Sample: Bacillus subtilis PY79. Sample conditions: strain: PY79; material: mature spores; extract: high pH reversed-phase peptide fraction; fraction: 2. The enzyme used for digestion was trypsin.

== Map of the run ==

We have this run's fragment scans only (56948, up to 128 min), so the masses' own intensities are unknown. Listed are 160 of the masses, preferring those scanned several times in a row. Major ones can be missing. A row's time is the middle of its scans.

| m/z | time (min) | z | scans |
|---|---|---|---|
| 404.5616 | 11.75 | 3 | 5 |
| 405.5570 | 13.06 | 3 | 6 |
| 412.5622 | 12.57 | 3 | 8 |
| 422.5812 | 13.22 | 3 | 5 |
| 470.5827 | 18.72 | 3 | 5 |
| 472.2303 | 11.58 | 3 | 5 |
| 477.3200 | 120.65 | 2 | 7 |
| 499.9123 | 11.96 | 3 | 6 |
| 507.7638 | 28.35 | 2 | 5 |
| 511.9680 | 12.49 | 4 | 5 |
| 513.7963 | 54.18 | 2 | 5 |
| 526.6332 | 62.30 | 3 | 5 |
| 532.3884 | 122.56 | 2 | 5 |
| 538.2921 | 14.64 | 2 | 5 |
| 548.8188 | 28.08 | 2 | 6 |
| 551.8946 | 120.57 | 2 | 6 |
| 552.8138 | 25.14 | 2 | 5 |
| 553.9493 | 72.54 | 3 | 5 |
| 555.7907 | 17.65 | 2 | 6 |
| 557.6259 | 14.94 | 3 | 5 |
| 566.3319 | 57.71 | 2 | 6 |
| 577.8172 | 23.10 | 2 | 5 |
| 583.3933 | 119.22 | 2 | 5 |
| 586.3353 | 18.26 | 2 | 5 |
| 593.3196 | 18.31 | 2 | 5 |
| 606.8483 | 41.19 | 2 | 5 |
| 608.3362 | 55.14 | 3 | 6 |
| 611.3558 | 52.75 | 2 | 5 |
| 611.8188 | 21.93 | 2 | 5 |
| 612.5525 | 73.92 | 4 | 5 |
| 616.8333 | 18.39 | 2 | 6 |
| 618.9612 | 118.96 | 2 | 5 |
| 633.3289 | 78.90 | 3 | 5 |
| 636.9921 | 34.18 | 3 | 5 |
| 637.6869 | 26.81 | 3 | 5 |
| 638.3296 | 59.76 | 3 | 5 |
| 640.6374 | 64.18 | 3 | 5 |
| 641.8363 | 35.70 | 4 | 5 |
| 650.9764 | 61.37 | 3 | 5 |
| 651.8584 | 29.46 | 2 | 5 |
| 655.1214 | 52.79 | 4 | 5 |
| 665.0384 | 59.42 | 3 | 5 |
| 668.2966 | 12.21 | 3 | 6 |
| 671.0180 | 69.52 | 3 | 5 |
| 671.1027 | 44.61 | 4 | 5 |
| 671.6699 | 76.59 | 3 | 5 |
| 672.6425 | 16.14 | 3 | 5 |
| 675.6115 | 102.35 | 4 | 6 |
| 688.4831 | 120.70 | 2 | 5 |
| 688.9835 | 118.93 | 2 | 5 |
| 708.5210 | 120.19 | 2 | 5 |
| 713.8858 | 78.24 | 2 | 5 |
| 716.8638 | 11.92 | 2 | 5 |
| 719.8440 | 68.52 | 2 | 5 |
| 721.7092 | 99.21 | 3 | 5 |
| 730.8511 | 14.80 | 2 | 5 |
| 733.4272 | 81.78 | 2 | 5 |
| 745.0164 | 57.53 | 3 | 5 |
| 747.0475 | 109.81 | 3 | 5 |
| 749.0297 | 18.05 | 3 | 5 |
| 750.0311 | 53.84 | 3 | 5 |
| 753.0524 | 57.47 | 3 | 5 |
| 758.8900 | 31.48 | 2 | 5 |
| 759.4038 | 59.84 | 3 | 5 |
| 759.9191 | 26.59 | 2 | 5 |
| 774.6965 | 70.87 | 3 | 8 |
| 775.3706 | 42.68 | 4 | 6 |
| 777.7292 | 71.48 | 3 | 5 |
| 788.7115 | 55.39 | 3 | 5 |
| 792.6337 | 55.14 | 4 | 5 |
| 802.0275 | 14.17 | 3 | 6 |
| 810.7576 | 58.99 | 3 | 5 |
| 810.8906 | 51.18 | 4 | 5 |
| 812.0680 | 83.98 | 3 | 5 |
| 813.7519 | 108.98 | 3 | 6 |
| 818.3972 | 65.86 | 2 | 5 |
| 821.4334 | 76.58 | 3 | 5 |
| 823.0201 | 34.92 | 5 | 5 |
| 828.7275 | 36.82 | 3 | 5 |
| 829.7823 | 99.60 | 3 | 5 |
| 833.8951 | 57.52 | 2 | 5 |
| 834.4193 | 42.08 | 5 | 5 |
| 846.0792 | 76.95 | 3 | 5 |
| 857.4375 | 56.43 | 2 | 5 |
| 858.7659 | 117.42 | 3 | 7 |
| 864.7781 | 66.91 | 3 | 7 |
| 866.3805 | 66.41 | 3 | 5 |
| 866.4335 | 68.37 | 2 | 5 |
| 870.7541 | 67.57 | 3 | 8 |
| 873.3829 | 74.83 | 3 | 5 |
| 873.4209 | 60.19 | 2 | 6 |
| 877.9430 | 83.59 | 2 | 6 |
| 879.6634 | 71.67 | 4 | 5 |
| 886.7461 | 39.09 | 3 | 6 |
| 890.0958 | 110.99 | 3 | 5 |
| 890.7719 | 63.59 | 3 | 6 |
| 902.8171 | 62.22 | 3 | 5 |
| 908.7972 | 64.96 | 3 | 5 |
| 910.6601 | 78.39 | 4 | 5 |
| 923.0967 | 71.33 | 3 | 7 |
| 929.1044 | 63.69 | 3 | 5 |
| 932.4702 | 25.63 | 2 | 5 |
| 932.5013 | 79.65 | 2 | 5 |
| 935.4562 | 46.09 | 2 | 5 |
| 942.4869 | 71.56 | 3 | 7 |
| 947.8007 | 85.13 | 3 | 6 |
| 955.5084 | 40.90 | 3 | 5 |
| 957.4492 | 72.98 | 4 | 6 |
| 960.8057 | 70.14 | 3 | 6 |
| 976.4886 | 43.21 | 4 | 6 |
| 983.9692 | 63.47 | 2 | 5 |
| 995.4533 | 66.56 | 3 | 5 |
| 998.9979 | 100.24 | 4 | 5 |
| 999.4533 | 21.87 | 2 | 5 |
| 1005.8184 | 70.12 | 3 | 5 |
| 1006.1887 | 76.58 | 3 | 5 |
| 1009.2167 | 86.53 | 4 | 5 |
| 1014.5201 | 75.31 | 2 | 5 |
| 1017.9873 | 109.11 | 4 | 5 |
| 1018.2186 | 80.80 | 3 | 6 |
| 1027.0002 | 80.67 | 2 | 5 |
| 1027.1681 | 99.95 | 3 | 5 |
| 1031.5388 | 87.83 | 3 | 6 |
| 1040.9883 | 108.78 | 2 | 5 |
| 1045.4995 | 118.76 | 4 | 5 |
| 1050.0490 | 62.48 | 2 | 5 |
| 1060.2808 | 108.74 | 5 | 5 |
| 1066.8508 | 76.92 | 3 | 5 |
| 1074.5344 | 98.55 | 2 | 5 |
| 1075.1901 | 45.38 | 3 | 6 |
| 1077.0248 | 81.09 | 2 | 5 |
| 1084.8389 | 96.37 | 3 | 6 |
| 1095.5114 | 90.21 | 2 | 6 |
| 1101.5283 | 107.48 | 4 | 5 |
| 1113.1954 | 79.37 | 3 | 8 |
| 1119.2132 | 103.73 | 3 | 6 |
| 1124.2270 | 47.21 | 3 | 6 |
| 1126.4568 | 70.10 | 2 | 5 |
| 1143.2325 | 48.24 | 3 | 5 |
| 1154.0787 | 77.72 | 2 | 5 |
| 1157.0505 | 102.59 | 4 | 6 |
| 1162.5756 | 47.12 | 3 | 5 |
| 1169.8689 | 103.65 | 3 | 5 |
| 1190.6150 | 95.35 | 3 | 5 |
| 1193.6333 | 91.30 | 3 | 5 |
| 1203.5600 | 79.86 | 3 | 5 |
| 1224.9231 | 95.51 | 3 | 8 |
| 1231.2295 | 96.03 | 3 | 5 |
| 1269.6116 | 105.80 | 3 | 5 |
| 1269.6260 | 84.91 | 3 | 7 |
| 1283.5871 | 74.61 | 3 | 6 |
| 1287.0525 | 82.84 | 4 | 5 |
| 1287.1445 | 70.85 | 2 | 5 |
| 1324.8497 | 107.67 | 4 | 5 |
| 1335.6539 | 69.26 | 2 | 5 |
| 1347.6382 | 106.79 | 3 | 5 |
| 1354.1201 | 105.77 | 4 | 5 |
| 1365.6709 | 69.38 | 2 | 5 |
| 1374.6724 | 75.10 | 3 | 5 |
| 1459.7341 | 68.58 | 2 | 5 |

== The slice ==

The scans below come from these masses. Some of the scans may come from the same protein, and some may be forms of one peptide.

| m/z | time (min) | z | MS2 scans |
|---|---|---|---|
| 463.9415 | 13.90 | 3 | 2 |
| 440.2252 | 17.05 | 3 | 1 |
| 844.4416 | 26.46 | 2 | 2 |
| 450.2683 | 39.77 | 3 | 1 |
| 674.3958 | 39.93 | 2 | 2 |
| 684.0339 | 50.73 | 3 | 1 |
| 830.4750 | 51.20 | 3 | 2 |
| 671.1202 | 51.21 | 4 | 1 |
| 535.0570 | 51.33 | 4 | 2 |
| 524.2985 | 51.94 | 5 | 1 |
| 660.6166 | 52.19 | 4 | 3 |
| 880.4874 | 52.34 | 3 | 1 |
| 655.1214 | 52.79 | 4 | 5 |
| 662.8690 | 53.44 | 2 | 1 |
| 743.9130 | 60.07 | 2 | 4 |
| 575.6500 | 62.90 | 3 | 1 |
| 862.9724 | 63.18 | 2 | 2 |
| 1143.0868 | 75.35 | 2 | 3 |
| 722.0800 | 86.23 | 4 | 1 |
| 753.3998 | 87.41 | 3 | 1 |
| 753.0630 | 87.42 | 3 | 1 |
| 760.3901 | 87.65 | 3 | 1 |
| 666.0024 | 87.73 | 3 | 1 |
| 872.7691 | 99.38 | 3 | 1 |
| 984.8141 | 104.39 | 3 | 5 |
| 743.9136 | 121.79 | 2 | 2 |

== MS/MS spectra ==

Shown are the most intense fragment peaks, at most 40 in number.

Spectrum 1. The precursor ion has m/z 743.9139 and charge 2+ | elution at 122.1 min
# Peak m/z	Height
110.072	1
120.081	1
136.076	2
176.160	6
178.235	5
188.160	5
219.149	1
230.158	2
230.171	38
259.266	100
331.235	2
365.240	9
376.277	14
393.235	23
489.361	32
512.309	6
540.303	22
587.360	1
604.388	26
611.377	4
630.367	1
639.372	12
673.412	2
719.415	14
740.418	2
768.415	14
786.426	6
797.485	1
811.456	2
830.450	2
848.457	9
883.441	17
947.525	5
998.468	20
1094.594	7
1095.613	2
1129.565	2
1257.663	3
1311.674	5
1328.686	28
Best match: (tmt)-YFVEN(deam)DIK(tmt)
Posterior probability: 99%
Also possible: none
Protein: Glucose 1-dehydrogenase (gdh, P12310)
Explained peaks:
m/z 120.081: immonium F
m/z 136.076: immonium Y
m/z 230.171: tag ion
m/z 365.240: a1
m/z 376.277: y1
m/z 393.235: b1
m/z 489.361: y2
m/z 512.309: a2
m/z 540.303: b2
m/z 587.360: y3-17
m/z 604.388: y3
m/z 611.377: a3
m/z 639.372: b3
m/z 719.415: y4
m/z 740.418: a4
m/z 768.415: b4
m/z 830.450: y5-18
m/z 848.457: y5
m/z 883.441: b5
m/z 947.525: y6
m/z 998.468: b6
m/z 1094.594: y7

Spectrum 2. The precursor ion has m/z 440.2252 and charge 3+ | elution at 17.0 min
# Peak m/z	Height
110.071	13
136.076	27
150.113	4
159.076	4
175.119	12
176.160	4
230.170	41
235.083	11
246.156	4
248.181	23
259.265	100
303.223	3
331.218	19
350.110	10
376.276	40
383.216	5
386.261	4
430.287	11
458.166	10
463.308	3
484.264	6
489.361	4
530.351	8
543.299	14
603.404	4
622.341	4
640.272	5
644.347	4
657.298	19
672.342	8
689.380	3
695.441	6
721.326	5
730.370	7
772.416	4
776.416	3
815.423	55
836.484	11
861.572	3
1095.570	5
Best match: (tmt)-TPDEYTHAR
Posterior probability: 99%
Also possible: none
Protein: Guanosine import ATP-binding protein NupO (nupO, O05253)
Explained peaks:
m/z 110.071: immonium H
m/z 136.076: immonium Y
m/z 175.119: y1
m/z 230.170: tag ion
m/z 246.156: y2
m/z 303.223: a1
m/z 331.218: b1
m/z 383.216: y3
m/z 484.264: y4
m/z 543.299: b3
m/z 644.347: a4
m/z 672.342: b4

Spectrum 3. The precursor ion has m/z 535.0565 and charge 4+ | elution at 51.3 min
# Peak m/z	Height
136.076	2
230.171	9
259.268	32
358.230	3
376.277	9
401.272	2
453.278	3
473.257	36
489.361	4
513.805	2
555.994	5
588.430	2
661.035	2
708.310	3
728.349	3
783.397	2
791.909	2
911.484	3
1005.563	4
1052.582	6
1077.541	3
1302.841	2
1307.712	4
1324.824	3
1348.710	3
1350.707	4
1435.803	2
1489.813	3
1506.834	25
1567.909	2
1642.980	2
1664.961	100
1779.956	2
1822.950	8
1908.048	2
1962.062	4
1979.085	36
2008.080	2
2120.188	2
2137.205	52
Best match: (tmt)-QDPNEVK(tmt)EEVIK(tmt) + a sodium ion in place of a proton (+21.982 Da) (site open)
Posterior probability: 90%
Also possible: none
Protein: Glucose 1-dehydrogenase (gdh, P12310)
Explained peaks:
m/z 230.171: tag ion
m/z 358.230: b1
m/z 376.277: y1
m/z 473.257: b2
m/z 489.361: y2
m/z 588.430: y3
m/z 1302.841: y7
m/z 1567.909: y9
m/z 1664.961: y10
m/z 2137.205: precursor

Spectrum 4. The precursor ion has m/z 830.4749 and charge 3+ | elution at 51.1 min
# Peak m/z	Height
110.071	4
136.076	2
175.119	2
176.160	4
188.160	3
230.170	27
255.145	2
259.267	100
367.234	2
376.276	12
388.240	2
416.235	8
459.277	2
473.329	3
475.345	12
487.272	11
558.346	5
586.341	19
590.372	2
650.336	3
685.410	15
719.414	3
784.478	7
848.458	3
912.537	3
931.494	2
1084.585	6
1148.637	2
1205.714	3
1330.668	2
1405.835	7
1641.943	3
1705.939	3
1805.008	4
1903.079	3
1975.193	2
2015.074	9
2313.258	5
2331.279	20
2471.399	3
Best match: (tmt)-GEAVVVQGDVTK(tmt)EEDVK(tmt)
Posterior probability: 99%
Also possible: none
Protein: Glucose 1-dehydrogenase (gdh, P12310)
Explained peaks:
m/z 230.170: tag ion
m/z 376.276: y1
m/z 388.240: a2
m/z 416.235: b2
m/z 459.277: a3
m/z 475.345: y2
m/z 487.272: b3
m/z 558.346: a4
m/z 586.341: b4
m/z 590.372: y3
m/z 685.410: b5
m/z 719.414: y4
m/z 784.478: b6
m/z 848.458: y5
m/z 912.537: b7
m/z 1084.585: b9
m/z 1205.714: y6
m/z 1405.835: y8
m/z 1705.939: y11
m/z 1805.008: y12
m/z 2015.074: b15

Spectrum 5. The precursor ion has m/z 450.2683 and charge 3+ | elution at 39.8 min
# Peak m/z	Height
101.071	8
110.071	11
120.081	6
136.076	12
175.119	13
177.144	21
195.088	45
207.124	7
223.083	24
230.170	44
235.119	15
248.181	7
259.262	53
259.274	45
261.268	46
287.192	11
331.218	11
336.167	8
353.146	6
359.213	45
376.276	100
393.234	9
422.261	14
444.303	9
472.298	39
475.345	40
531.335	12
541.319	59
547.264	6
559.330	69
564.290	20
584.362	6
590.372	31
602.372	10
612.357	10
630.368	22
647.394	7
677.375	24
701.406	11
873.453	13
Best match: (tmt)-ELSAQDVK(tmt) as its M+1 isotope
Posterior probability: 99%
Also possible: none
Protein: Tyrosine--tRNA ligase 1 (tyrS1, P22326)
Explained peaks:
m/z 101.071: immonium Q
m/z 230.170: tag ion
m/z 331.218: a1
m/z 359.213: b1
m/z 376.276: y1
m/z 444.303: a2
m/z 472.298: b2
m/z 475.345: y2
m/z 531.335: a3
m/z 541.319: b3-18
m/z 559.330: b3
m/z 590.372: y3
m/z 602.372: a4
m/z 612.357: b4-18
m/z 630.368: b4
m/z 701.406: y4-17
m/z 873.453: b6

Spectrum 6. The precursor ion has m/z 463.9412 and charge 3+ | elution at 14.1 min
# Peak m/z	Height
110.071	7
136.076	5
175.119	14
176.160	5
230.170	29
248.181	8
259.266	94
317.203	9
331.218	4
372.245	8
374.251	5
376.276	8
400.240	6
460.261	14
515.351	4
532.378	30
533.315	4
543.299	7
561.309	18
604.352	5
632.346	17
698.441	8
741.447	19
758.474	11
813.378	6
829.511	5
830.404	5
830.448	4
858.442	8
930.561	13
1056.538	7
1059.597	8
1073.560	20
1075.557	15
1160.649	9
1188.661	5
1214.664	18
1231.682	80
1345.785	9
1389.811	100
Best match: (tmt)-TETAPEK(tmt)R
Posterior probability: 99%
Also possible: none
Protein: Tyrosine--tRNA ligase 1 (tyrS1, P22326)
Explained peaks:
m/z 175.119: y1
m/z 230.170: tag ion
m/z 331.218: b1
m/z 460.261: b2
m/z 515.351: y2-17
m/z 532.378: y2
m/z 533.315: a3
m/z 543.299: b3-18
m/z 561.309: b3
m/z 604.352: a4
m/z 632.346: b4
m/z 741.447: y4-17
m/z 758.474: y4
m/z 829.511: y5
m/z 830.448: a6
m/z 858.442: b6
m/z 930.561: y6
m/z 1059.597: y7
m/z 1389.811: precursor

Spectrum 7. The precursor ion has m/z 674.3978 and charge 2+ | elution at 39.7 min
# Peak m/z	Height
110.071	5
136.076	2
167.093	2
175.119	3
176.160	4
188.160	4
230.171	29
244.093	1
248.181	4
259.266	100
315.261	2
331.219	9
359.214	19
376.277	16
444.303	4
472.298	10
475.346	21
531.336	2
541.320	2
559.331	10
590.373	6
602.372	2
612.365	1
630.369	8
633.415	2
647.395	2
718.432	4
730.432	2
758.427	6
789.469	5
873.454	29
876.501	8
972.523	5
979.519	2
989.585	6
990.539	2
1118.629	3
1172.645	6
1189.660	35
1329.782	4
Best match: (tmt)-ELSAQDVK(tmt)
Posterior probability: 99%
Also possible: none
Protein: Tyrosine--tRNA ligase 1 (tyrS1, P22326)
Explained peaks:
m/z 230.171: tag ion
m/z 244.093: internal-QD
m/z 331.219: a1
m/z 359.214: b1
m/z 376.277: y1
m/z 444.303: a2
m/z 472.298: b2
m/z 475.346: y2
m/z 531.336: a3
m/z 541.320: b3-18
m/z 559.331: b3
m/z 590.373: y3
m/z 602.372: a4
m/z 630.369: b4
m/z 718.432: y4
m/z 730.432: a5
m/z 758.427: b5
m/z 789.469: y5
m/z 873.454: b6
m/z 876.501: y6
m/z 972.523: b7
m/z 989.585: y7

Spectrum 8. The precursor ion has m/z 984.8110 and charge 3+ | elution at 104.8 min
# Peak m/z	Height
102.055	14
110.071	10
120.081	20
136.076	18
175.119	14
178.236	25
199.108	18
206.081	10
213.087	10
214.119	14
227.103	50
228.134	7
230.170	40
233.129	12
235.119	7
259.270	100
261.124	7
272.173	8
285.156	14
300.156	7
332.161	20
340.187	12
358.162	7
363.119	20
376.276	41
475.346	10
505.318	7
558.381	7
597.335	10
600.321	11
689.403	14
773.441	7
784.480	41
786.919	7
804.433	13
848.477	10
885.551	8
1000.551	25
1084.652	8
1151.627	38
Best match: unassigned

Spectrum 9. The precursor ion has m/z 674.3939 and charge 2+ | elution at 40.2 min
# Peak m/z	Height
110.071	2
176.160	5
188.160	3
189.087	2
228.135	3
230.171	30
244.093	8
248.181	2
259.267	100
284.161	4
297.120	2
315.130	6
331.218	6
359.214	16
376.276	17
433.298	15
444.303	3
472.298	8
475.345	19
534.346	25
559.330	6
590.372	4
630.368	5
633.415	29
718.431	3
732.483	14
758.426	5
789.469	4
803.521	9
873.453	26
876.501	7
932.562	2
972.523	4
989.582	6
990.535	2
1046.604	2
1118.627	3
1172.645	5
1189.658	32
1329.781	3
The same precursor as scan 7. The peaks in common include that scan's b7, y1, y2, y3, y4, y5, y6 and y7.
Best match: (tmt)-ELSAQDVK(tmt)
Posterior probability: 90%
Also possible: none
Protein: Tyrosine--tRNA ligase 1 (tyrS1, P22326)
Explained peaks:
m/z 230.171: tag ion
m/z 315.130: internal-AQD
m/z 331.218: a1
m/z 359.214: b1
m/z 376.276: y1
m/z 444.303: a2
m/z 472.298: b2
m/z 475.345: y2
m/z 559.330: b3
m/z 590.372: y3
m/z 630.368: b4
m/z 718.431: y4
m/z 758.426: b5
m/z 789.469: y5
m/z 873.453: b6
m/z 876.501: y6
m/z 972.523: b7
m/z 989.582: y7

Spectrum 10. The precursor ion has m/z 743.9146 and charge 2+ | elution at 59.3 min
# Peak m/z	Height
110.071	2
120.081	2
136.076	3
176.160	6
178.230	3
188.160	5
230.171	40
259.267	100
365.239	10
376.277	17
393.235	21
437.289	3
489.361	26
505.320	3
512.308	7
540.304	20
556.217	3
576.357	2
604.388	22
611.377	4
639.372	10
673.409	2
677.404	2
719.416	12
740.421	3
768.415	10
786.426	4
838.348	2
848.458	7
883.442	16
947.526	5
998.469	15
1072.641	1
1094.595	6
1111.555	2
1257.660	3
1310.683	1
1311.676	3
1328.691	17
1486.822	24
Same precursor as scan 1, but 63 min earlier. Shared peaks include scan 1's b6, y1, y2, y3, y4, y5, y6 and y7.
Best match: (tmt)-YFVEN(deam)DIK(tmt)
Posterior probability: 99%
Also possible: none
Protein: Glucose 1-dehydrogenase (gdh, P12310)
Explained peaks:
m/z 120.081: immonium F
m/z 136.076: immonium Y
m/z 230.171: tag ion
m/z 365.239: a1
m/z 376.277: y1
m/z 393.235: b1
m/z 489.361: y2
m/z 512.308: a2
m/z 540.304: b2
m/z 604.388: y3
m/z 611.377: a3
m/z 639.372: b3
m/z 719.416: y4
m/z 740.421: a4
m/z 768.415: b4
m/z 848.458: y5
m/z 883.442: b5
m/z 947.526: y6
m/z 998.469: b6
m/z 1094.595: y7
m/z 1111.555: b7
m/z 1486.822: precursor

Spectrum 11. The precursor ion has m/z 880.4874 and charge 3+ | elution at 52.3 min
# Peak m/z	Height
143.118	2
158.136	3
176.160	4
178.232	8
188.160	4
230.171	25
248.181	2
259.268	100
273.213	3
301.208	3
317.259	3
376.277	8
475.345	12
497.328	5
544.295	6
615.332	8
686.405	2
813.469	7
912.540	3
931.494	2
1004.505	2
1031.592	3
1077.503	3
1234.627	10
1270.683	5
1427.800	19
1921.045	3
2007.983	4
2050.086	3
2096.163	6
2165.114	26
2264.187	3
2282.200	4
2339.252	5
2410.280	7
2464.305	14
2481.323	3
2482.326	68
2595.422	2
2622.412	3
Compared with scan 4, this peptide measures about 150.04 Da heavier. Shared peaks include that scan's y1 and y2. Moved by the same mass: that scan's b15 to 2165.114 (b17 here).
Best match: (tmt)-AGGEAVVVQGDVTK(tmt)EEDVK(tmt) and a sodium ion in place of a proton (+21.982 Da), position not fixed by the fragments
Posterior probability: 90%
Also possible: none
Protein: Glucose 1-dehydrogenase (gdh, P12310)
Explained peaks:
m/z 230.171: tag ion
m/z 273.213: a1
m/z 301.208: b1
m/z 376.277: y1
m/z 475.345: y2
m/z 544.295: b4
m/z 615.332: b5
m/z 813.469: b7
m/z 912.540: b8
m/z 1921.045: b15
m/z 2050.086: b16
m/z 2096.163: y15
m/z 2165.114: b17
m/z 2264.187: b18
m/z 2339.252: y18

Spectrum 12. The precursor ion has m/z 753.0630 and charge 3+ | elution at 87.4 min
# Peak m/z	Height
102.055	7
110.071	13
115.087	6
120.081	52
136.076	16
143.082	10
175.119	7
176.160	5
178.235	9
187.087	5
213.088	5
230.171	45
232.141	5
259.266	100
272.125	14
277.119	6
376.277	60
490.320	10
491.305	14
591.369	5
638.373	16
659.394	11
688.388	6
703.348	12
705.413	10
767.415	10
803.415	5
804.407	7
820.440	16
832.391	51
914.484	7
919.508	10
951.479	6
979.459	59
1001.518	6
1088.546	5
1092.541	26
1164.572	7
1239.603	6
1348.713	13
Best match: (tmt)-NETEEFLFVVDNTNK(tmt)
Posterior probability: 99%
Also possible: none
Protein: Uncharacterized protein YozC (yozC, O31848)
Explained peaks:
m/z 102.055: immonium E
m/z 120.081: immonium F
m/z 230.171: tag ion
m/z 277.119: internal-EF
m/z 376.277: y1
m/z 490.320: y2
m/z 591.369: y3
m/z 688.388: y4-17
m/z 703.348: b4
m/z 705.413: y4
m/z 803.415: y5-17
m/z 820.440: y5
m/z 832.391: b5
m/z 919.508: y6
m/z 979.459: b6
m/z 1092.541: b7
m/z 1239.603: b8

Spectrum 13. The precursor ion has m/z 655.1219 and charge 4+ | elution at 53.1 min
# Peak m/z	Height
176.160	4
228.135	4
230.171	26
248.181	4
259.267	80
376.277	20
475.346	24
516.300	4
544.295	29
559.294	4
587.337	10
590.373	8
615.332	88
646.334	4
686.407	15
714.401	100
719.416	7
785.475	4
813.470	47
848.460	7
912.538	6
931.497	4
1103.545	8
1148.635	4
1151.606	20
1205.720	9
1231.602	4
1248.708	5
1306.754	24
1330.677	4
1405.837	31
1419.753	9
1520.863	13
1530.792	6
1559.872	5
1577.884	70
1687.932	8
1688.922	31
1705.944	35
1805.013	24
Against scan 11, this peptide measures about 21.98 Da lighter. Shared peaks include scan 11's b4, b5, b7, b8, y1 and y2.
Best match: (tmt)-AGGEAVVVQGDVTK(tmt)EEDVK(tmt)
Posterior probability: 99%
Also possible: none
Protein: Glucose 1-dehydrogenase (gdh, P12310)
Explained peaks:
m/z 228.135: internal-VQ
m/z 230.171: tag ion
m/z 376.277: y1
m/z 475.346: y2
m/z 516.300: a4
m/z 544.295: b4
m/z 587.337: a5
m/z 590.373: y3
m/z 615.332: b5
m/z 686.407: a6
m/z 714.401: b6
m/z 719.416: y4
m/z 785.475: a7
m/z 813.470: b7
m/z 848.460: y5
m/z 912.538: b8
m/z 1205.720: y6
m/z 1405.837: y8
m/z 1520.863: y9
m/z 1559.872: y10-18
m/z 1577.884: y10
m/z 1687.932: y11-18
m/z 1688.922: y11-17
m/z 1705.944: y11
m/z 1805.013: y12

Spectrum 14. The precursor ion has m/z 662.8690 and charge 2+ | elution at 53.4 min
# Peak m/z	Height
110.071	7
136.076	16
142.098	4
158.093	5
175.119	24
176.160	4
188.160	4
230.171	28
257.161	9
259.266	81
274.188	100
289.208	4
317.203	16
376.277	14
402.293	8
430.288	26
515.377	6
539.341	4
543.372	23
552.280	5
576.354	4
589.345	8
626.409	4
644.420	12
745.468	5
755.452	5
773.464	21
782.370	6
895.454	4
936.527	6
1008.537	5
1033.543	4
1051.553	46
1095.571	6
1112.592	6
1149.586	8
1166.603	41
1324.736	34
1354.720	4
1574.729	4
Best match: (tmt)-SLITEYDVR
Posterior probability: 99%
Also possible: none
Protein: Guanosine import ATP-binding protein NupO (nupO, O05253)
Explained peaks:
m/z 136.076: immonium Y
m/z 158.093: y1-17
m/z 175.119: y1
m/z 230.171: tag ion
m/z 257.161: y2-17
m/z 274.188: y2
m/z 289.208: a1
m/z 317.203: b1
m/z 402.293: a2
m/z 430.288: b2
m/z 515.377: a3
m/z 543.372: b3
m/z 552.280: y4
m/z 626.409: b4-18
m/z 644.420: b4
m/z 745.468: a5
m/z 755.452: b5-18
m/z 773.464: b5
m/z 782.370: y6
m/z 895.454: y7
m/z 936.527: b6
m/z 1008.537: y8
m/z 1033.543: b7-18
m/z 1051.553: b7
m/z 1324.736: precursor

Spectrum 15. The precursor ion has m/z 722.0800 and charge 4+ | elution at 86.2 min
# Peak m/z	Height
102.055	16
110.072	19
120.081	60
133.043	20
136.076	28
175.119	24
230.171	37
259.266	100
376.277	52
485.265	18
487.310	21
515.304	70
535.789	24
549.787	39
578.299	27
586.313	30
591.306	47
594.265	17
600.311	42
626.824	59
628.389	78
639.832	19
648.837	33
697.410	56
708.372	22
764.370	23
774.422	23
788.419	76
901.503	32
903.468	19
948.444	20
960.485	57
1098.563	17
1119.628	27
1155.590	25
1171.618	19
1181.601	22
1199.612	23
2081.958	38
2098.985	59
Best match: no confident match

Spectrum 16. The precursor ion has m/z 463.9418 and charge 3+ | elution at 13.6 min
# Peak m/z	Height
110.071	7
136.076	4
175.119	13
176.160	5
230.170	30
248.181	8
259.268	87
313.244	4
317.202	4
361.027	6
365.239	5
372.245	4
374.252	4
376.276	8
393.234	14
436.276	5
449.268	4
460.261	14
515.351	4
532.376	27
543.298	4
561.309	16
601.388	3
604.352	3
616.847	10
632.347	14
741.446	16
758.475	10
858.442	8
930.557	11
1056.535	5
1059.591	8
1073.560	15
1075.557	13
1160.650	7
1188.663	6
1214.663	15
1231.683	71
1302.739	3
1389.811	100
The same precursor as scan 6. Shared peaks include scan 6's b3, b4, b6, y1, y2, y4, y6 and y7.
Best match: (tmt)-TETAPEK(tmt)R
Posterior probability: 99%
Also possible: none
Protein: Tyrosine--tRNA ligase 1 (tyrS1, P22326)
Explained peaks:
m/z 175.119: y1
m/z 230.170: tag ion
m/z 460.261: b2
m/z 515.351: y2-17
m/z 532.376: y2
m/z 543.298: b3-18
m/z 561.309: b3
m/z 604.352: a4
m/z 632.347: b4
m/z 741.446: y4-17
m/z 758.475: y4
m/z 858.442: b6
m/z 930.557: y6
m/z 1059.591: y7
m/z 1389.811: precursor

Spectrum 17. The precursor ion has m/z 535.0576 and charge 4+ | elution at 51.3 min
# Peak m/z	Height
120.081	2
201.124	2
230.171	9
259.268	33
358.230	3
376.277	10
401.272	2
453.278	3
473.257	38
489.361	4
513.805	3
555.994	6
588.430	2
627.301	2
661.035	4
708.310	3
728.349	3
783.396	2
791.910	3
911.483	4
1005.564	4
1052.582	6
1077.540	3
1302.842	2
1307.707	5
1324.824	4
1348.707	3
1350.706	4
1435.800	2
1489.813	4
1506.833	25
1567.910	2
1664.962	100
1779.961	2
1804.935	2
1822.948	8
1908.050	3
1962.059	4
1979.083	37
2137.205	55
The same precursor as scan 3 and at about the same time. Recurring here: that scan's b1, b2, y1, y2, y3, y7, y9 and y10.
Best match: (tmt)-QDPNEVK(tmt)EEVIK(tmt) and a sodium ion in place of a proton (+21.982 Da), position not fixed by the fragments
Posterior probability: 90%
Also possible: none
Protein: Glucose 1-dehydrogenase (gdh, P12310)
Explained peaks:
m/z 230.171: tag ion
m/z 358.230: b1
m/z 376.277: y1
m/z 473.257: b2
m/z 489.361: y2
m/z 588.430: y3
m/z 1302.842: y7
m/z 1567.910: y9
m/z 1664.962: y10
m/z 2137.205: precursor

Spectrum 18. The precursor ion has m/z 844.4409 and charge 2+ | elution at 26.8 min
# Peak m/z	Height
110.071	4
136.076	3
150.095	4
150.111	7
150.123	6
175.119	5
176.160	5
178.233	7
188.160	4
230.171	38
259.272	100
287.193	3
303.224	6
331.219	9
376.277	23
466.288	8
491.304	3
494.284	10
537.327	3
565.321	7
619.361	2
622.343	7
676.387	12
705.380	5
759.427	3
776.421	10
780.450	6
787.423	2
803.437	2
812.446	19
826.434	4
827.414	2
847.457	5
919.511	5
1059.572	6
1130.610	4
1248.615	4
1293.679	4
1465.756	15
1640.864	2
Best match: (tmt)-TYAGM(ox)AATGQDK(tmt)
Posterior probability: 99%
Also possible: none
Protein: Acetylornithine aminotransferase (argD, P36839)
Explained peaks:
m/z 136.076: immonium Y
m/z 230.171: tag ion
m/z 303.224: a1
m/z 331.219: b1
m/z 376.277: y1
m/z 466.288: a2
m/z 491.304: y2
m/z 494.284: b2
m/z 537.327: a3
m/z 565.321: b3
m/z 619.361: y3
m/z 622.343: b4
m/z 676.387: y4
m/z 705.380: b5-64
m/z 759.427: y5-18
m/z 776.421: b6-64
m/z 812.446: precursor-64^2
m/z 847.457: b7-64
m/z 919.511: y7
m/z 1059.572: y9-64
m/z 1130.610: y10-64
m/z 1248.615: b11-64

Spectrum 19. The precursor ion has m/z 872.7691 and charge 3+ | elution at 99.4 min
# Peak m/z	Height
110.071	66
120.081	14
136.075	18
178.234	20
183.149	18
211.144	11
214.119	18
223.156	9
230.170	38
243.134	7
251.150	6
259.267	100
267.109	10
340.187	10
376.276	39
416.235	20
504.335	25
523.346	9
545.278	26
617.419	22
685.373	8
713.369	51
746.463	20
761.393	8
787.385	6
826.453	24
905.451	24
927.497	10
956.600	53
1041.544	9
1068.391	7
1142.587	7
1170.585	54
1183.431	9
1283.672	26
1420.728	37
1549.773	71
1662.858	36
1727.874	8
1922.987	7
Best match: (tmt)-ADEPALTNEIHELM(ox)LFHIYD
Posterior probability: 99%
Also possible: none
Protein: Uncharacterized protein YheE (yheE, O07546)
Explained peaks:
m/z 110.071: immonium H
m/z 120.081: immonium F
m/z 136.075: immonium Y
m/z 223.156: internal-IH-28
m/z 230.170: tag ion
m/z 243.134: internal-EI
m/z 251.150: internal-IH
m/z 267.109: internal-HE
m/z 416.235: b2
m/z 545.278: b3
m/z 685.373: a5
m/z 713.369: b5
m/z 826.453: b6
m/z 905.451: b14^2
m/z 927.497: b7
m/z 1041.544: b8
m/z 1142.587: a9
m/z 1170.585: b9
m/z 1283.672: b10
m/z 1420.728: b11
m/z 1549.773: b12
m/z 1662.858: b13
m/z 1922.987: b15

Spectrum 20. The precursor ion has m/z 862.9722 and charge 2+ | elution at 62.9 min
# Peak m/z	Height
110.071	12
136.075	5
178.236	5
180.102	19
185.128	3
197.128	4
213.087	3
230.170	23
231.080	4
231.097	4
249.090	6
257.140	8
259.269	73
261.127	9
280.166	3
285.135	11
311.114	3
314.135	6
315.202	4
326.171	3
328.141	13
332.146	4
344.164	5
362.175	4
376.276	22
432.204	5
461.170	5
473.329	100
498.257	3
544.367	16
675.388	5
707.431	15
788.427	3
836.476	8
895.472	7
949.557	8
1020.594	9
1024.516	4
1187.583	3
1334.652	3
Best match: LM(ox)TETLALEYAPK(tmt)
Posterior probability: 99%
Also possible: none
Protein: Glucose 1-dehydrogenase (gdh, P12310)
Explained peaks:
m/z 136.075: immonium Y
m/z 185.128: internal-LA
m/z 197.128: b2-64
m/z 213.087: internal-TE-18
m/z 230.170: tag ion
m/z 231.080: internal-M(ox)T-18
m/z 231.097: internal-TE
m/z 249.090: internal-M(ox)T
m/z 261.127: b2
m/z 314.135: internal-TET-18
m/z 332.146: internal-TET
m/z 344.164: b3-18
m/z 362.175: b3
m/z 376.276: y1
m/z 473.329: y2
m/z 544.367: y3
m/z 707.431: y4
m/z 836.476: y5
m/z 949.557: y6
m/z 1020.594: y7

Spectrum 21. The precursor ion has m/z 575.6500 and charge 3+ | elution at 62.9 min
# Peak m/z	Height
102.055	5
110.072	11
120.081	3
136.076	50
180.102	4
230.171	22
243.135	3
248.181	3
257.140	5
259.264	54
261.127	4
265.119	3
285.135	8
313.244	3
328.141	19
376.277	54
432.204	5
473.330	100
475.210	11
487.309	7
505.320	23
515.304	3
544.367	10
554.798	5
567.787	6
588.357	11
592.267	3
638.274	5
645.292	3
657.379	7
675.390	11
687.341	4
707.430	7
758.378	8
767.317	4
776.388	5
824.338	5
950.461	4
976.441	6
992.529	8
The same neutral mass as scan 20, in a different charge state and at about the same time. The peaks in common include scan 20's b2, y1, y2, y3 and y4.
Best match: LM(ox)TETLALEYAPK(tmt)
Posterior probability: 99%
Also possible: none
Protein: Glucose 1-dehydrogenase (gdh, P12310)
Explained peaks:
m/z 102.055: immonium E
m/z 136.076: immonium Y
m/z 230.171: tag ion
m/z 243.135: internal-LE
m/z 261.127: b2
m/z 376.277: y1
m/z 473.330: y2
m/z 544.367: y3
m/z 592.267: b5
m/z 687.341: b6-18
m/z 707.430: y4
m/z 758.378: b7-18
m/z 776.388: b7

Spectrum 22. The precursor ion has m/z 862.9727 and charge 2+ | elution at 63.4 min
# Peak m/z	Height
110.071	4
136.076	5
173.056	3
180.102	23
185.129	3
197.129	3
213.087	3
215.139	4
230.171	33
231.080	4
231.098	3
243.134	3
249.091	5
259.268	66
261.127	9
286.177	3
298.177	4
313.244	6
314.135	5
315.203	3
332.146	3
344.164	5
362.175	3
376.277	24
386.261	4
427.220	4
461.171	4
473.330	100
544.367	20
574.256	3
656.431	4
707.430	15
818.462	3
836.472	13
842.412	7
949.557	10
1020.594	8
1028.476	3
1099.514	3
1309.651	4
The same precursor as scan 20. Recurring here: that scan's b3, y1, y2, y3, y4, y5, y6 and y7.
Best match: LM(ox)TETLALEYAPK(tmt)
Posterior probability: 99%
Also possible: none
Protein: Glucose 1-dehydrogenase (gdh, P12310)
Explained peaks:
m/z 136.076: immonium Y
m/z 185.129: internal-LA
m/z 197.129: b2-64
m/z 213.087: internal-TE-18
m/z 215.139: internal-TL
m/z 230.171: tag ion
m/z 231.080: internal-M(ox)T-18
m/z 231.098: internal-TE
m/z 243.134: internal-LE
m/z 249.091: internal-M(ox)T
m/z 261.127: b2
m/z 286.177: internal-TLA
m/z 298.177: b3-64
m/z 314.135: internal-TET-18
m/z 332.146: internal-TET
m/z 344.164: b3-18
m/z 362.175: b3
m/z 376.277: y1
m/z 427.220: b4-64
m/z 473.330: y2
m/z 544.367: y3
m/z 574.256: b5-18
m/z 707.430: y4
m/z 818.462: y5-18
m/z 836.472: y5
m/z 949.557: y6
m/z 1020.594: y7

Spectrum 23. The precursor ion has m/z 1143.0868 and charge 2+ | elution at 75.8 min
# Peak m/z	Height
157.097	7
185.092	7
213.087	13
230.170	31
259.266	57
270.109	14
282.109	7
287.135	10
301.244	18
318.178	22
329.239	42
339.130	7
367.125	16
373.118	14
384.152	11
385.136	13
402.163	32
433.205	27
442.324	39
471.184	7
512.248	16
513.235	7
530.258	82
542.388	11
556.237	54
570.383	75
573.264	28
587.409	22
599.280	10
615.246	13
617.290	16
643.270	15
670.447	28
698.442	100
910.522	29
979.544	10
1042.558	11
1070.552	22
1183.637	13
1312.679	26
Best match: unknown

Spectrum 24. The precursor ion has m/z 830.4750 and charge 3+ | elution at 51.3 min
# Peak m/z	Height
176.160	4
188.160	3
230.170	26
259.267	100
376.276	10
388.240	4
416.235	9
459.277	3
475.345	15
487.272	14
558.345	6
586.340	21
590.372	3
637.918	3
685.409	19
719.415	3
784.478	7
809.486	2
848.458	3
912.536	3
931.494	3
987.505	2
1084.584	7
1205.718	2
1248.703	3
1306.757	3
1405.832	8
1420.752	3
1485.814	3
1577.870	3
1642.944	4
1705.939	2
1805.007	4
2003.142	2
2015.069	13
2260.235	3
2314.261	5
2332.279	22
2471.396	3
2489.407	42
The same precursor as scan 4 and at about the same time. Recurring here: scan 4's y2, y3, y4, y5, y6, y8, y11 and y12.
Best match: (tmt)-GEAVVVQGDVTK(tmt)EEDVK(tmt)
Posterior probability: 99%
Also possible: none
Protein: Glucose 1-dehydrogenase (gdh, P12310)
Explained peaks:
m/z 230.170: tag ion
m/z 376.276: y1
m/z 388.240: a2
m/z 416.235: b2
m/z 459.277: a3
m/z 475.345: y2
m/z 487.272: b3
m/z 558.345: a4
m/z 586.340: b4
m/z 590.372: y3
m/z 685.409: b5
m/z 719.415: y4
m/z 784.478: b6
m/z 848.458: y5
m/z 912.536: b7
m/z 1084.584: b9
m/z 1205.718: y6
m/z 1306.757: y7
m/z 1405.832: y8
m/z 1577.870: y10
m/z 1705.939: y11
m/z 1805.007: y12
m/z 2003.142: y14
m/z 2015.069: b15
m/z 2489.407: precursor

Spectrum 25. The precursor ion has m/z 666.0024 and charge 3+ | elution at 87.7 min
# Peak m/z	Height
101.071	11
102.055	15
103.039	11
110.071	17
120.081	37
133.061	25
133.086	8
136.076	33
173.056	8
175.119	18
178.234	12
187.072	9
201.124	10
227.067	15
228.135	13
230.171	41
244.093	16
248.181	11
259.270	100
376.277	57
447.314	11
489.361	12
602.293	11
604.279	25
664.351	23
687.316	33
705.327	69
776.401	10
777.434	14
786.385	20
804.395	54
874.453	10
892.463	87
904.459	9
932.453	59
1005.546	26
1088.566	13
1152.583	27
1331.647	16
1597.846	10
Best match: (tmt)-EFGTLDIM(ox)INNAGLEN
Posterior probability: 90%
Also possible: none
Protein: Glucose 1-dehydrogenase (gdh, P12310)
Explained peaks:
m/z 102.055: immonium E
m/z 120.081: immonium F
m/z 133.061: y1
m/z 230.171: tag ion
m/z 244.093: y2-18
m/z 664.351: b4
m/z 777.434: b5
m/z 874.453: b6-18
m/z 892.463: b6
m/z 1005.546: b7
m/z 1152.583: b8

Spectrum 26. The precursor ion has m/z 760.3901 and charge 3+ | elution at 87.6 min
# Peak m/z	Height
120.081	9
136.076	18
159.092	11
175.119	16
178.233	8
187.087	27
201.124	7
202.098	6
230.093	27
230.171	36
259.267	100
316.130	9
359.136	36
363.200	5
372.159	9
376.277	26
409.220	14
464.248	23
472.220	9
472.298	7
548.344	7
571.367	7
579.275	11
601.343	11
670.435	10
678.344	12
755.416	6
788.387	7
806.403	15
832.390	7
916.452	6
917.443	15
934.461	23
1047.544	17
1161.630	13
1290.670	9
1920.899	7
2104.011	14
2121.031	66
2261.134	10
Best match: (tmt)-NETEEFLFVVDNTNK(tmt) with a sodium ion in place of a proton (+21.982 Da) (unlocalised)
Posterior probability: 40%
Also possible: something unlisted, 60%
Protein: Uncharacterized protein YozC (yozC, O31848), if the peptide is right
Explained peaks:
m/z 120.081: immonium F
m/z 230.171: tag ion
m/z 376.277: y1
m/z 832.390: b5

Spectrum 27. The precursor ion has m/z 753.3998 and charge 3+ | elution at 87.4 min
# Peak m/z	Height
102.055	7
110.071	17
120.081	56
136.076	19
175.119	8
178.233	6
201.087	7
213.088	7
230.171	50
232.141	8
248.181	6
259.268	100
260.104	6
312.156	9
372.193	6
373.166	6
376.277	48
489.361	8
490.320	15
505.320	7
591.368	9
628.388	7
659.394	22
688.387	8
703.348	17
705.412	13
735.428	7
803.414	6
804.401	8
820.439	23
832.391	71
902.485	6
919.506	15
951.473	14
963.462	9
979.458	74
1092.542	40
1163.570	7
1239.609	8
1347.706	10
Best match: (tmt)-NETEEFLFVVDNTNK(tmt) as its M+1 isotope
Posterior probability: 99%
Also possible: none
Protein: Uncharacterized protein YozC (yozC, O31848)
Explained peaks:
m/z 102.055: immonium E
m/z 120.081: immonium F
m/z 230.171: tag ion
m/z 376.277: y1
m/z 490.320: y2
m/z 591.368: y3
m/z 688.387: y4-17
m/z 703.348: b4
m/z 705.412: y4
m/z 803.414: y5-17
m/z 804.401: a5
m/z 820.439: y5
m/z 832.391: b5
m/z 902.485: y6-17
m/z 919.506: y6
m/z 979.458: b6
m/z 1092.542: b7
m/z 1239.609: b8

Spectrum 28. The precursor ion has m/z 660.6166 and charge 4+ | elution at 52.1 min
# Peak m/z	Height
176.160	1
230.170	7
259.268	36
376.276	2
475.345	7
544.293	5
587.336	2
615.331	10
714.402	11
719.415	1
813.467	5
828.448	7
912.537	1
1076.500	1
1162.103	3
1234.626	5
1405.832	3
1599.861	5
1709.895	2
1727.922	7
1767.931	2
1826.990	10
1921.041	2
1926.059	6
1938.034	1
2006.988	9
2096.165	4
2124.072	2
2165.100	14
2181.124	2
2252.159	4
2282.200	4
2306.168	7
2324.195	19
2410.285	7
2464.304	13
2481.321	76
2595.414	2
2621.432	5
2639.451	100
Same neutral mass and time as scan 11, whose b4, b5, b7, b8, b15, b17, y2 and y15 recur. So this is probably the same peptide, though this scan can't settle it alone.
Best match: no confident match

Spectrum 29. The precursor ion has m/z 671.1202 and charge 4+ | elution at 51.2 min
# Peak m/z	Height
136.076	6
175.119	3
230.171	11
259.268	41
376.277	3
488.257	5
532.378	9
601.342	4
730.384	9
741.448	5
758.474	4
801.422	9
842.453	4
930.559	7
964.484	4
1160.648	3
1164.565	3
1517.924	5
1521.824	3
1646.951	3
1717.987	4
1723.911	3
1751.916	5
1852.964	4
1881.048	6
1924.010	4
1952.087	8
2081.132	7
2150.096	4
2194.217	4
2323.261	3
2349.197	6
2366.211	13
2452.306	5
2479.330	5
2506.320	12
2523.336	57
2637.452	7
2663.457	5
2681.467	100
Against scan 16, this peptide measures about 1291.65 Da heavier. The peaks in common include that scan's y1, y2, y4 and y6. Moved by the same mass: scan 16's b2 to 1751.916 (b11 here), b3 to 1852.964 (b12 here), b4 to 1924.010 (b13 here), b6 to 2150.096 (b15 here).
Best match: (tmt)-EEIEAYAEK(tmt)TETAPEK(tmt)R
Posterior probability: 99%
Also possible: none
Protein: Tyrosine--tRNA ligase 1 (tyrS1, P22326)
Explained peaks:
m/z 136.076: immonium Y
m/z 175.119: y1
m/z 230.171: tag ion
m/z 488.257: b2
m/z 532.378: y2
m/z 601.342: b3
m/z 730.384: b4
m/z 741.448: y4-17
m/z 758.474: y4
m/z 801.422: b5
m/z 930.559: y6
m/z 964.484: b6
m/z 1160.648: y8
m/z 1164.565: b8
m/z 1521.824: b9
m/z 1646.951: y10
m/z 1717.987: y11
m/z 1723.911: a11
m/z 1751.916: b11
m/z 1852.964: b12
m/z 1881.048: y12
m/z 1924.010: b13
m/z 1952.087: y13
m/z 2081.132: y14
m/z 2150.096: b15
m/z 2194.217: y15
m/z 2323.261: y16
m/z 2681.467: precursor

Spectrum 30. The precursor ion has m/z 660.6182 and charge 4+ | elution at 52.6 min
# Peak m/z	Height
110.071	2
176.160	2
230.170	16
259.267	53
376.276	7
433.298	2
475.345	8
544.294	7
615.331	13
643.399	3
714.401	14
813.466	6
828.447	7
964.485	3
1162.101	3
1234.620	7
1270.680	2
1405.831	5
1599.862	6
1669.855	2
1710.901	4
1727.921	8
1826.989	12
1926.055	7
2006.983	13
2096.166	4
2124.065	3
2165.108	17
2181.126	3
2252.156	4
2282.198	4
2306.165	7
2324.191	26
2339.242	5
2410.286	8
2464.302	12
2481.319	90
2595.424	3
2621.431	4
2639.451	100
Same neutral mass as scan 11, in a different charge state and at about the same time. A modification may sit on another residue here, which would move the fragments between the two sites. Recurring here: scan 11's b4, b5, b7, b17, y1, y2, y15 and y18.
Best match: (tmt)-AGGEAVVVQGDVTK(tmt)EEDVK(tmt), carrying a sodium ion in place of a proton (+21.982 Da) at an undetermined site
Posterior probability: 90%
Also possible: none
Protein: Glucose 1-dehydrogenase (gdh, P12310)
Explained peaks:
m/z 230.170: tag ion
m/z 376.276: y1
m/z 475.345: y2
m/z 544.294: b4
m/z 615.331: b5
m/z 714.401: b6
m/z 813.466: b7
m/z 1234.620: b11
m/z 1405.831: y8
m/z 1599.862: y10
m/z 1710.901: y11-17
m/z 1727.921: y11
m/z 1826.989: y12
m/z 1926.055: y13
m/z 2096.166: y15
m/z 2165.108: b17
m/z 2339.242: y18
m/z 2639.451: precursor

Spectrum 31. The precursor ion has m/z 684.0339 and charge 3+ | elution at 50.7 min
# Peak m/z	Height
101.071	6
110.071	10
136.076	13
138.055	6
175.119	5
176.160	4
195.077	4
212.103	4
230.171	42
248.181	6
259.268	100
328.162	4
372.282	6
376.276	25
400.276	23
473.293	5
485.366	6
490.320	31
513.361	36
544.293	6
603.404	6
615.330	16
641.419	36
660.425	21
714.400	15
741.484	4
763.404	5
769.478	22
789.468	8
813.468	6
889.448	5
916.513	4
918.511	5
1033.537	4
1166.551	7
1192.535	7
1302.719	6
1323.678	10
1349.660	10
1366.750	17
Best match: (tmt)-GLIQQM(ox)TDEEGLNK(tmt)
Posterior probability: 99%
Also possible: none
Protein: Tyrosine--tRNA ligase 1 (tyrS1, P22326)
Explained peaks:
m/z 101.071: immonium Q
m/z 230.171: tag ion
m/z 372.282: a2
m/z 376.276: y1
m/z 400.276: b2
m/z 473.293: y2-17
m/z 485.366: a3
m/z 490.320: y2
m/z 513.361: b3
m/z 603.404: y3
m/z 641.419: b4
m/z 660.425: y4
m/z 741.484: a5
m/z 769.478: b5
m/z 789.468: y5
m/z 916.513: b6
m/z 918.511: y6
m/z 1033.537: y7

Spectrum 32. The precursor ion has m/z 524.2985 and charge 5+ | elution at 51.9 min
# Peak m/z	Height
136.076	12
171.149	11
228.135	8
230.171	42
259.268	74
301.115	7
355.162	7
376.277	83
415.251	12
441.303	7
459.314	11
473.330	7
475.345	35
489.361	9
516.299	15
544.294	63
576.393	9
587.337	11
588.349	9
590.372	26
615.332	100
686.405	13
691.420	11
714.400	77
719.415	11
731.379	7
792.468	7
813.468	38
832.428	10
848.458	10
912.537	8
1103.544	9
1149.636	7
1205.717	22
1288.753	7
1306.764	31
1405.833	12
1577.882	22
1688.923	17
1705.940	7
Same neutral mass as scan 13, in a different charge state. Recurring here: scan 13's y2, y3, y4, y5, y6, y8, y10 and y11.
Best match: (tmt)-AGGEAVVVQGDVTK(tmt)EEDVK(tmt)
Posterior probability: 99%
Also possible: none
Protein: Glucose 1-dehydrogenase (gdh, P12310)
Explained peaks:
m/z 228.135: internal-VQ
m/z 230.171: tag ion
m/z 301.115: internal-QGD
m/z 376.277: y1
m/z 415.251: b3
m/z 441.303: internal-TK(tmt)-18
m/z 459.314: internal-TK(tmt)
m/z 475.345: y2
m/z 516.299: a4
m/z 544.294: b4
m/z 587.337: a5
m/z 590.372: y3
m/z 615.332: b5
m/z 686.405: a6
m/z 714.400: b6
m/z 719.415: y4
m/z 731.379: internal-K(tmt)EED
m/z 813.468: b7
m/z 848.458: y5
m/z 912.537: b8
m/z 1205.717: y6
m/z 1288.753: y7-18
m/z 1306.764: y7
m/z 1405.833: y8
m/z 1577.882: y10
m/z 1688.923: y11-17
m/z 1705.940: y11

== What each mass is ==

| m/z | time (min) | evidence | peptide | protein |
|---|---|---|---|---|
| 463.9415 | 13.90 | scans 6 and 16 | (tmt)-TETAPEK(tmt)R | tyrS1 |
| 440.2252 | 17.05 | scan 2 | (tmt)-TPDEYTHAR | nupO |
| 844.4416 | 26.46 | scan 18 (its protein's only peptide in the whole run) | (tmt)-TYAGM(ox)AATGQDK(tmt) | argD (rests on one peptide) |
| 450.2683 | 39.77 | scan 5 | (tmt)-ELSAQDVK(tmt) as its M+1 isotope | tyrS1 |
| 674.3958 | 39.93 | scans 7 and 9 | (tmt)-ELSAQDVK(tmt) | tyrS1 |
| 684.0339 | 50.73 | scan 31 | (tmt)-GLIQQM(ox)TDEEGLNK(tmt) | tyrS1 |
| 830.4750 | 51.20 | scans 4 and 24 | (tmt)-GEAVVVQGDVTK(tmt)EEDVK(tmt) | gdh |
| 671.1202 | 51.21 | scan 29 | (tmt)-EEIEAYAEK(tmt)TETAPEK(tmt)R | tyrS1 |
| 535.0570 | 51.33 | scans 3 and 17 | (tmt)-QDPNEVK(tmt)EEVIK(tmt) plus a sodium ion in place of a proton (+21.982 Da), site not determined | gdh |
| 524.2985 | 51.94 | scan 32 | (tmt)-AGGEAVVVQGDVTK(tmt)EEDVK(tmt) | gdh |
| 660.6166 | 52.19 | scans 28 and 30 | (tmt)-AGGEAVVVQGDVTK(tmt)EEDVK(tmt) and a sodium ion in place of a proton (+21.982 Da), position not fixed by the fragments | gdh |
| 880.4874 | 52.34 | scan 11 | (tmt)-AGGEAVVVQGDVTK(tmt)EEDVK(tmt) with a sodium ion in place of a proton (+21.982 Da) (unlocalised) | gdh |
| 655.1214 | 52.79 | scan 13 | (tmt)-AGGEAVVVQGDVTK(tmt)EEDVK(tmt) | gdh |
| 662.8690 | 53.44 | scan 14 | (tmt)-SLITEYDVR | nupO |
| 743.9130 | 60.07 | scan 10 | (tmt)-YFVEN(deam)DIK(tmt) | gdh |
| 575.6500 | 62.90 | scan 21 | LM(ox)TETLALEYAPK(tmt) | gdh |
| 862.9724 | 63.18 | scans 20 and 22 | LM(ox)TETLALEYAPK(tmt) | gdh |
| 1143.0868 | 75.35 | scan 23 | no label | - |
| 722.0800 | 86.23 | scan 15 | no label | - |
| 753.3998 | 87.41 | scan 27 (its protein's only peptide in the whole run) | (tmt)-NETEEFLFVVDNTNK(tmt) as its M+1 isotope | yozC (rests on one peptide) |
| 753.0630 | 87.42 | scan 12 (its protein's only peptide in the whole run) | (tmt)-NETEEFLFVVDNTNK(tmt) | yozC (rests on one peptide) |
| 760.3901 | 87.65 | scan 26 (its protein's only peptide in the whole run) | (tmt)-NETEEFLFVVDNTNK(tmt) + a sodium ion in place of a proton (+21.982 Da) (site open) (only a guess) | yozC, if the peptide is right (rests on one peptide) |
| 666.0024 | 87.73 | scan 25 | (tmt)-EFGTLDIM(ox)INNAGLEN | gdh |
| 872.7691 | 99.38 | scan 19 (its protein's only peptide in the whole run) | (tmt)-ADEPALTNEIHELM(ox)LFHIYD | yheE (rests on one peptide) |
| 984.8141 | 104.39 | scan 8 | no label | - |
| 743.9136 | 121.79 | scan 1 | (tmt)-YFVEN(deam)DIK(tmt) | gdh |

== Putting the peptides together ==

- Scans 1, 3, 4, 10, 11, 13, 17, 20, 21, 22, 24, 25, 30 and 32: 6 peptides of Glucose 1-dehydrogenase (gdh, P12310). These scans cover residues 43-73, 82-97, 130-137 and 167-179 of its 261 residues.
- Scans 2 and 14: 2 peptides of Guanosine import ATP-binding protein NupO (nupO, O05253). These scans cover residues 383-400 of its 510 residues.
- Scans 5, 6, 7, 9, 16, 29 and 31: 4 peptides of Tyrosine--tRNA ligase 1 (tyrS1, P22326). These scans cover residues 12-25, 278-294 and 331-338 of its 422 residues.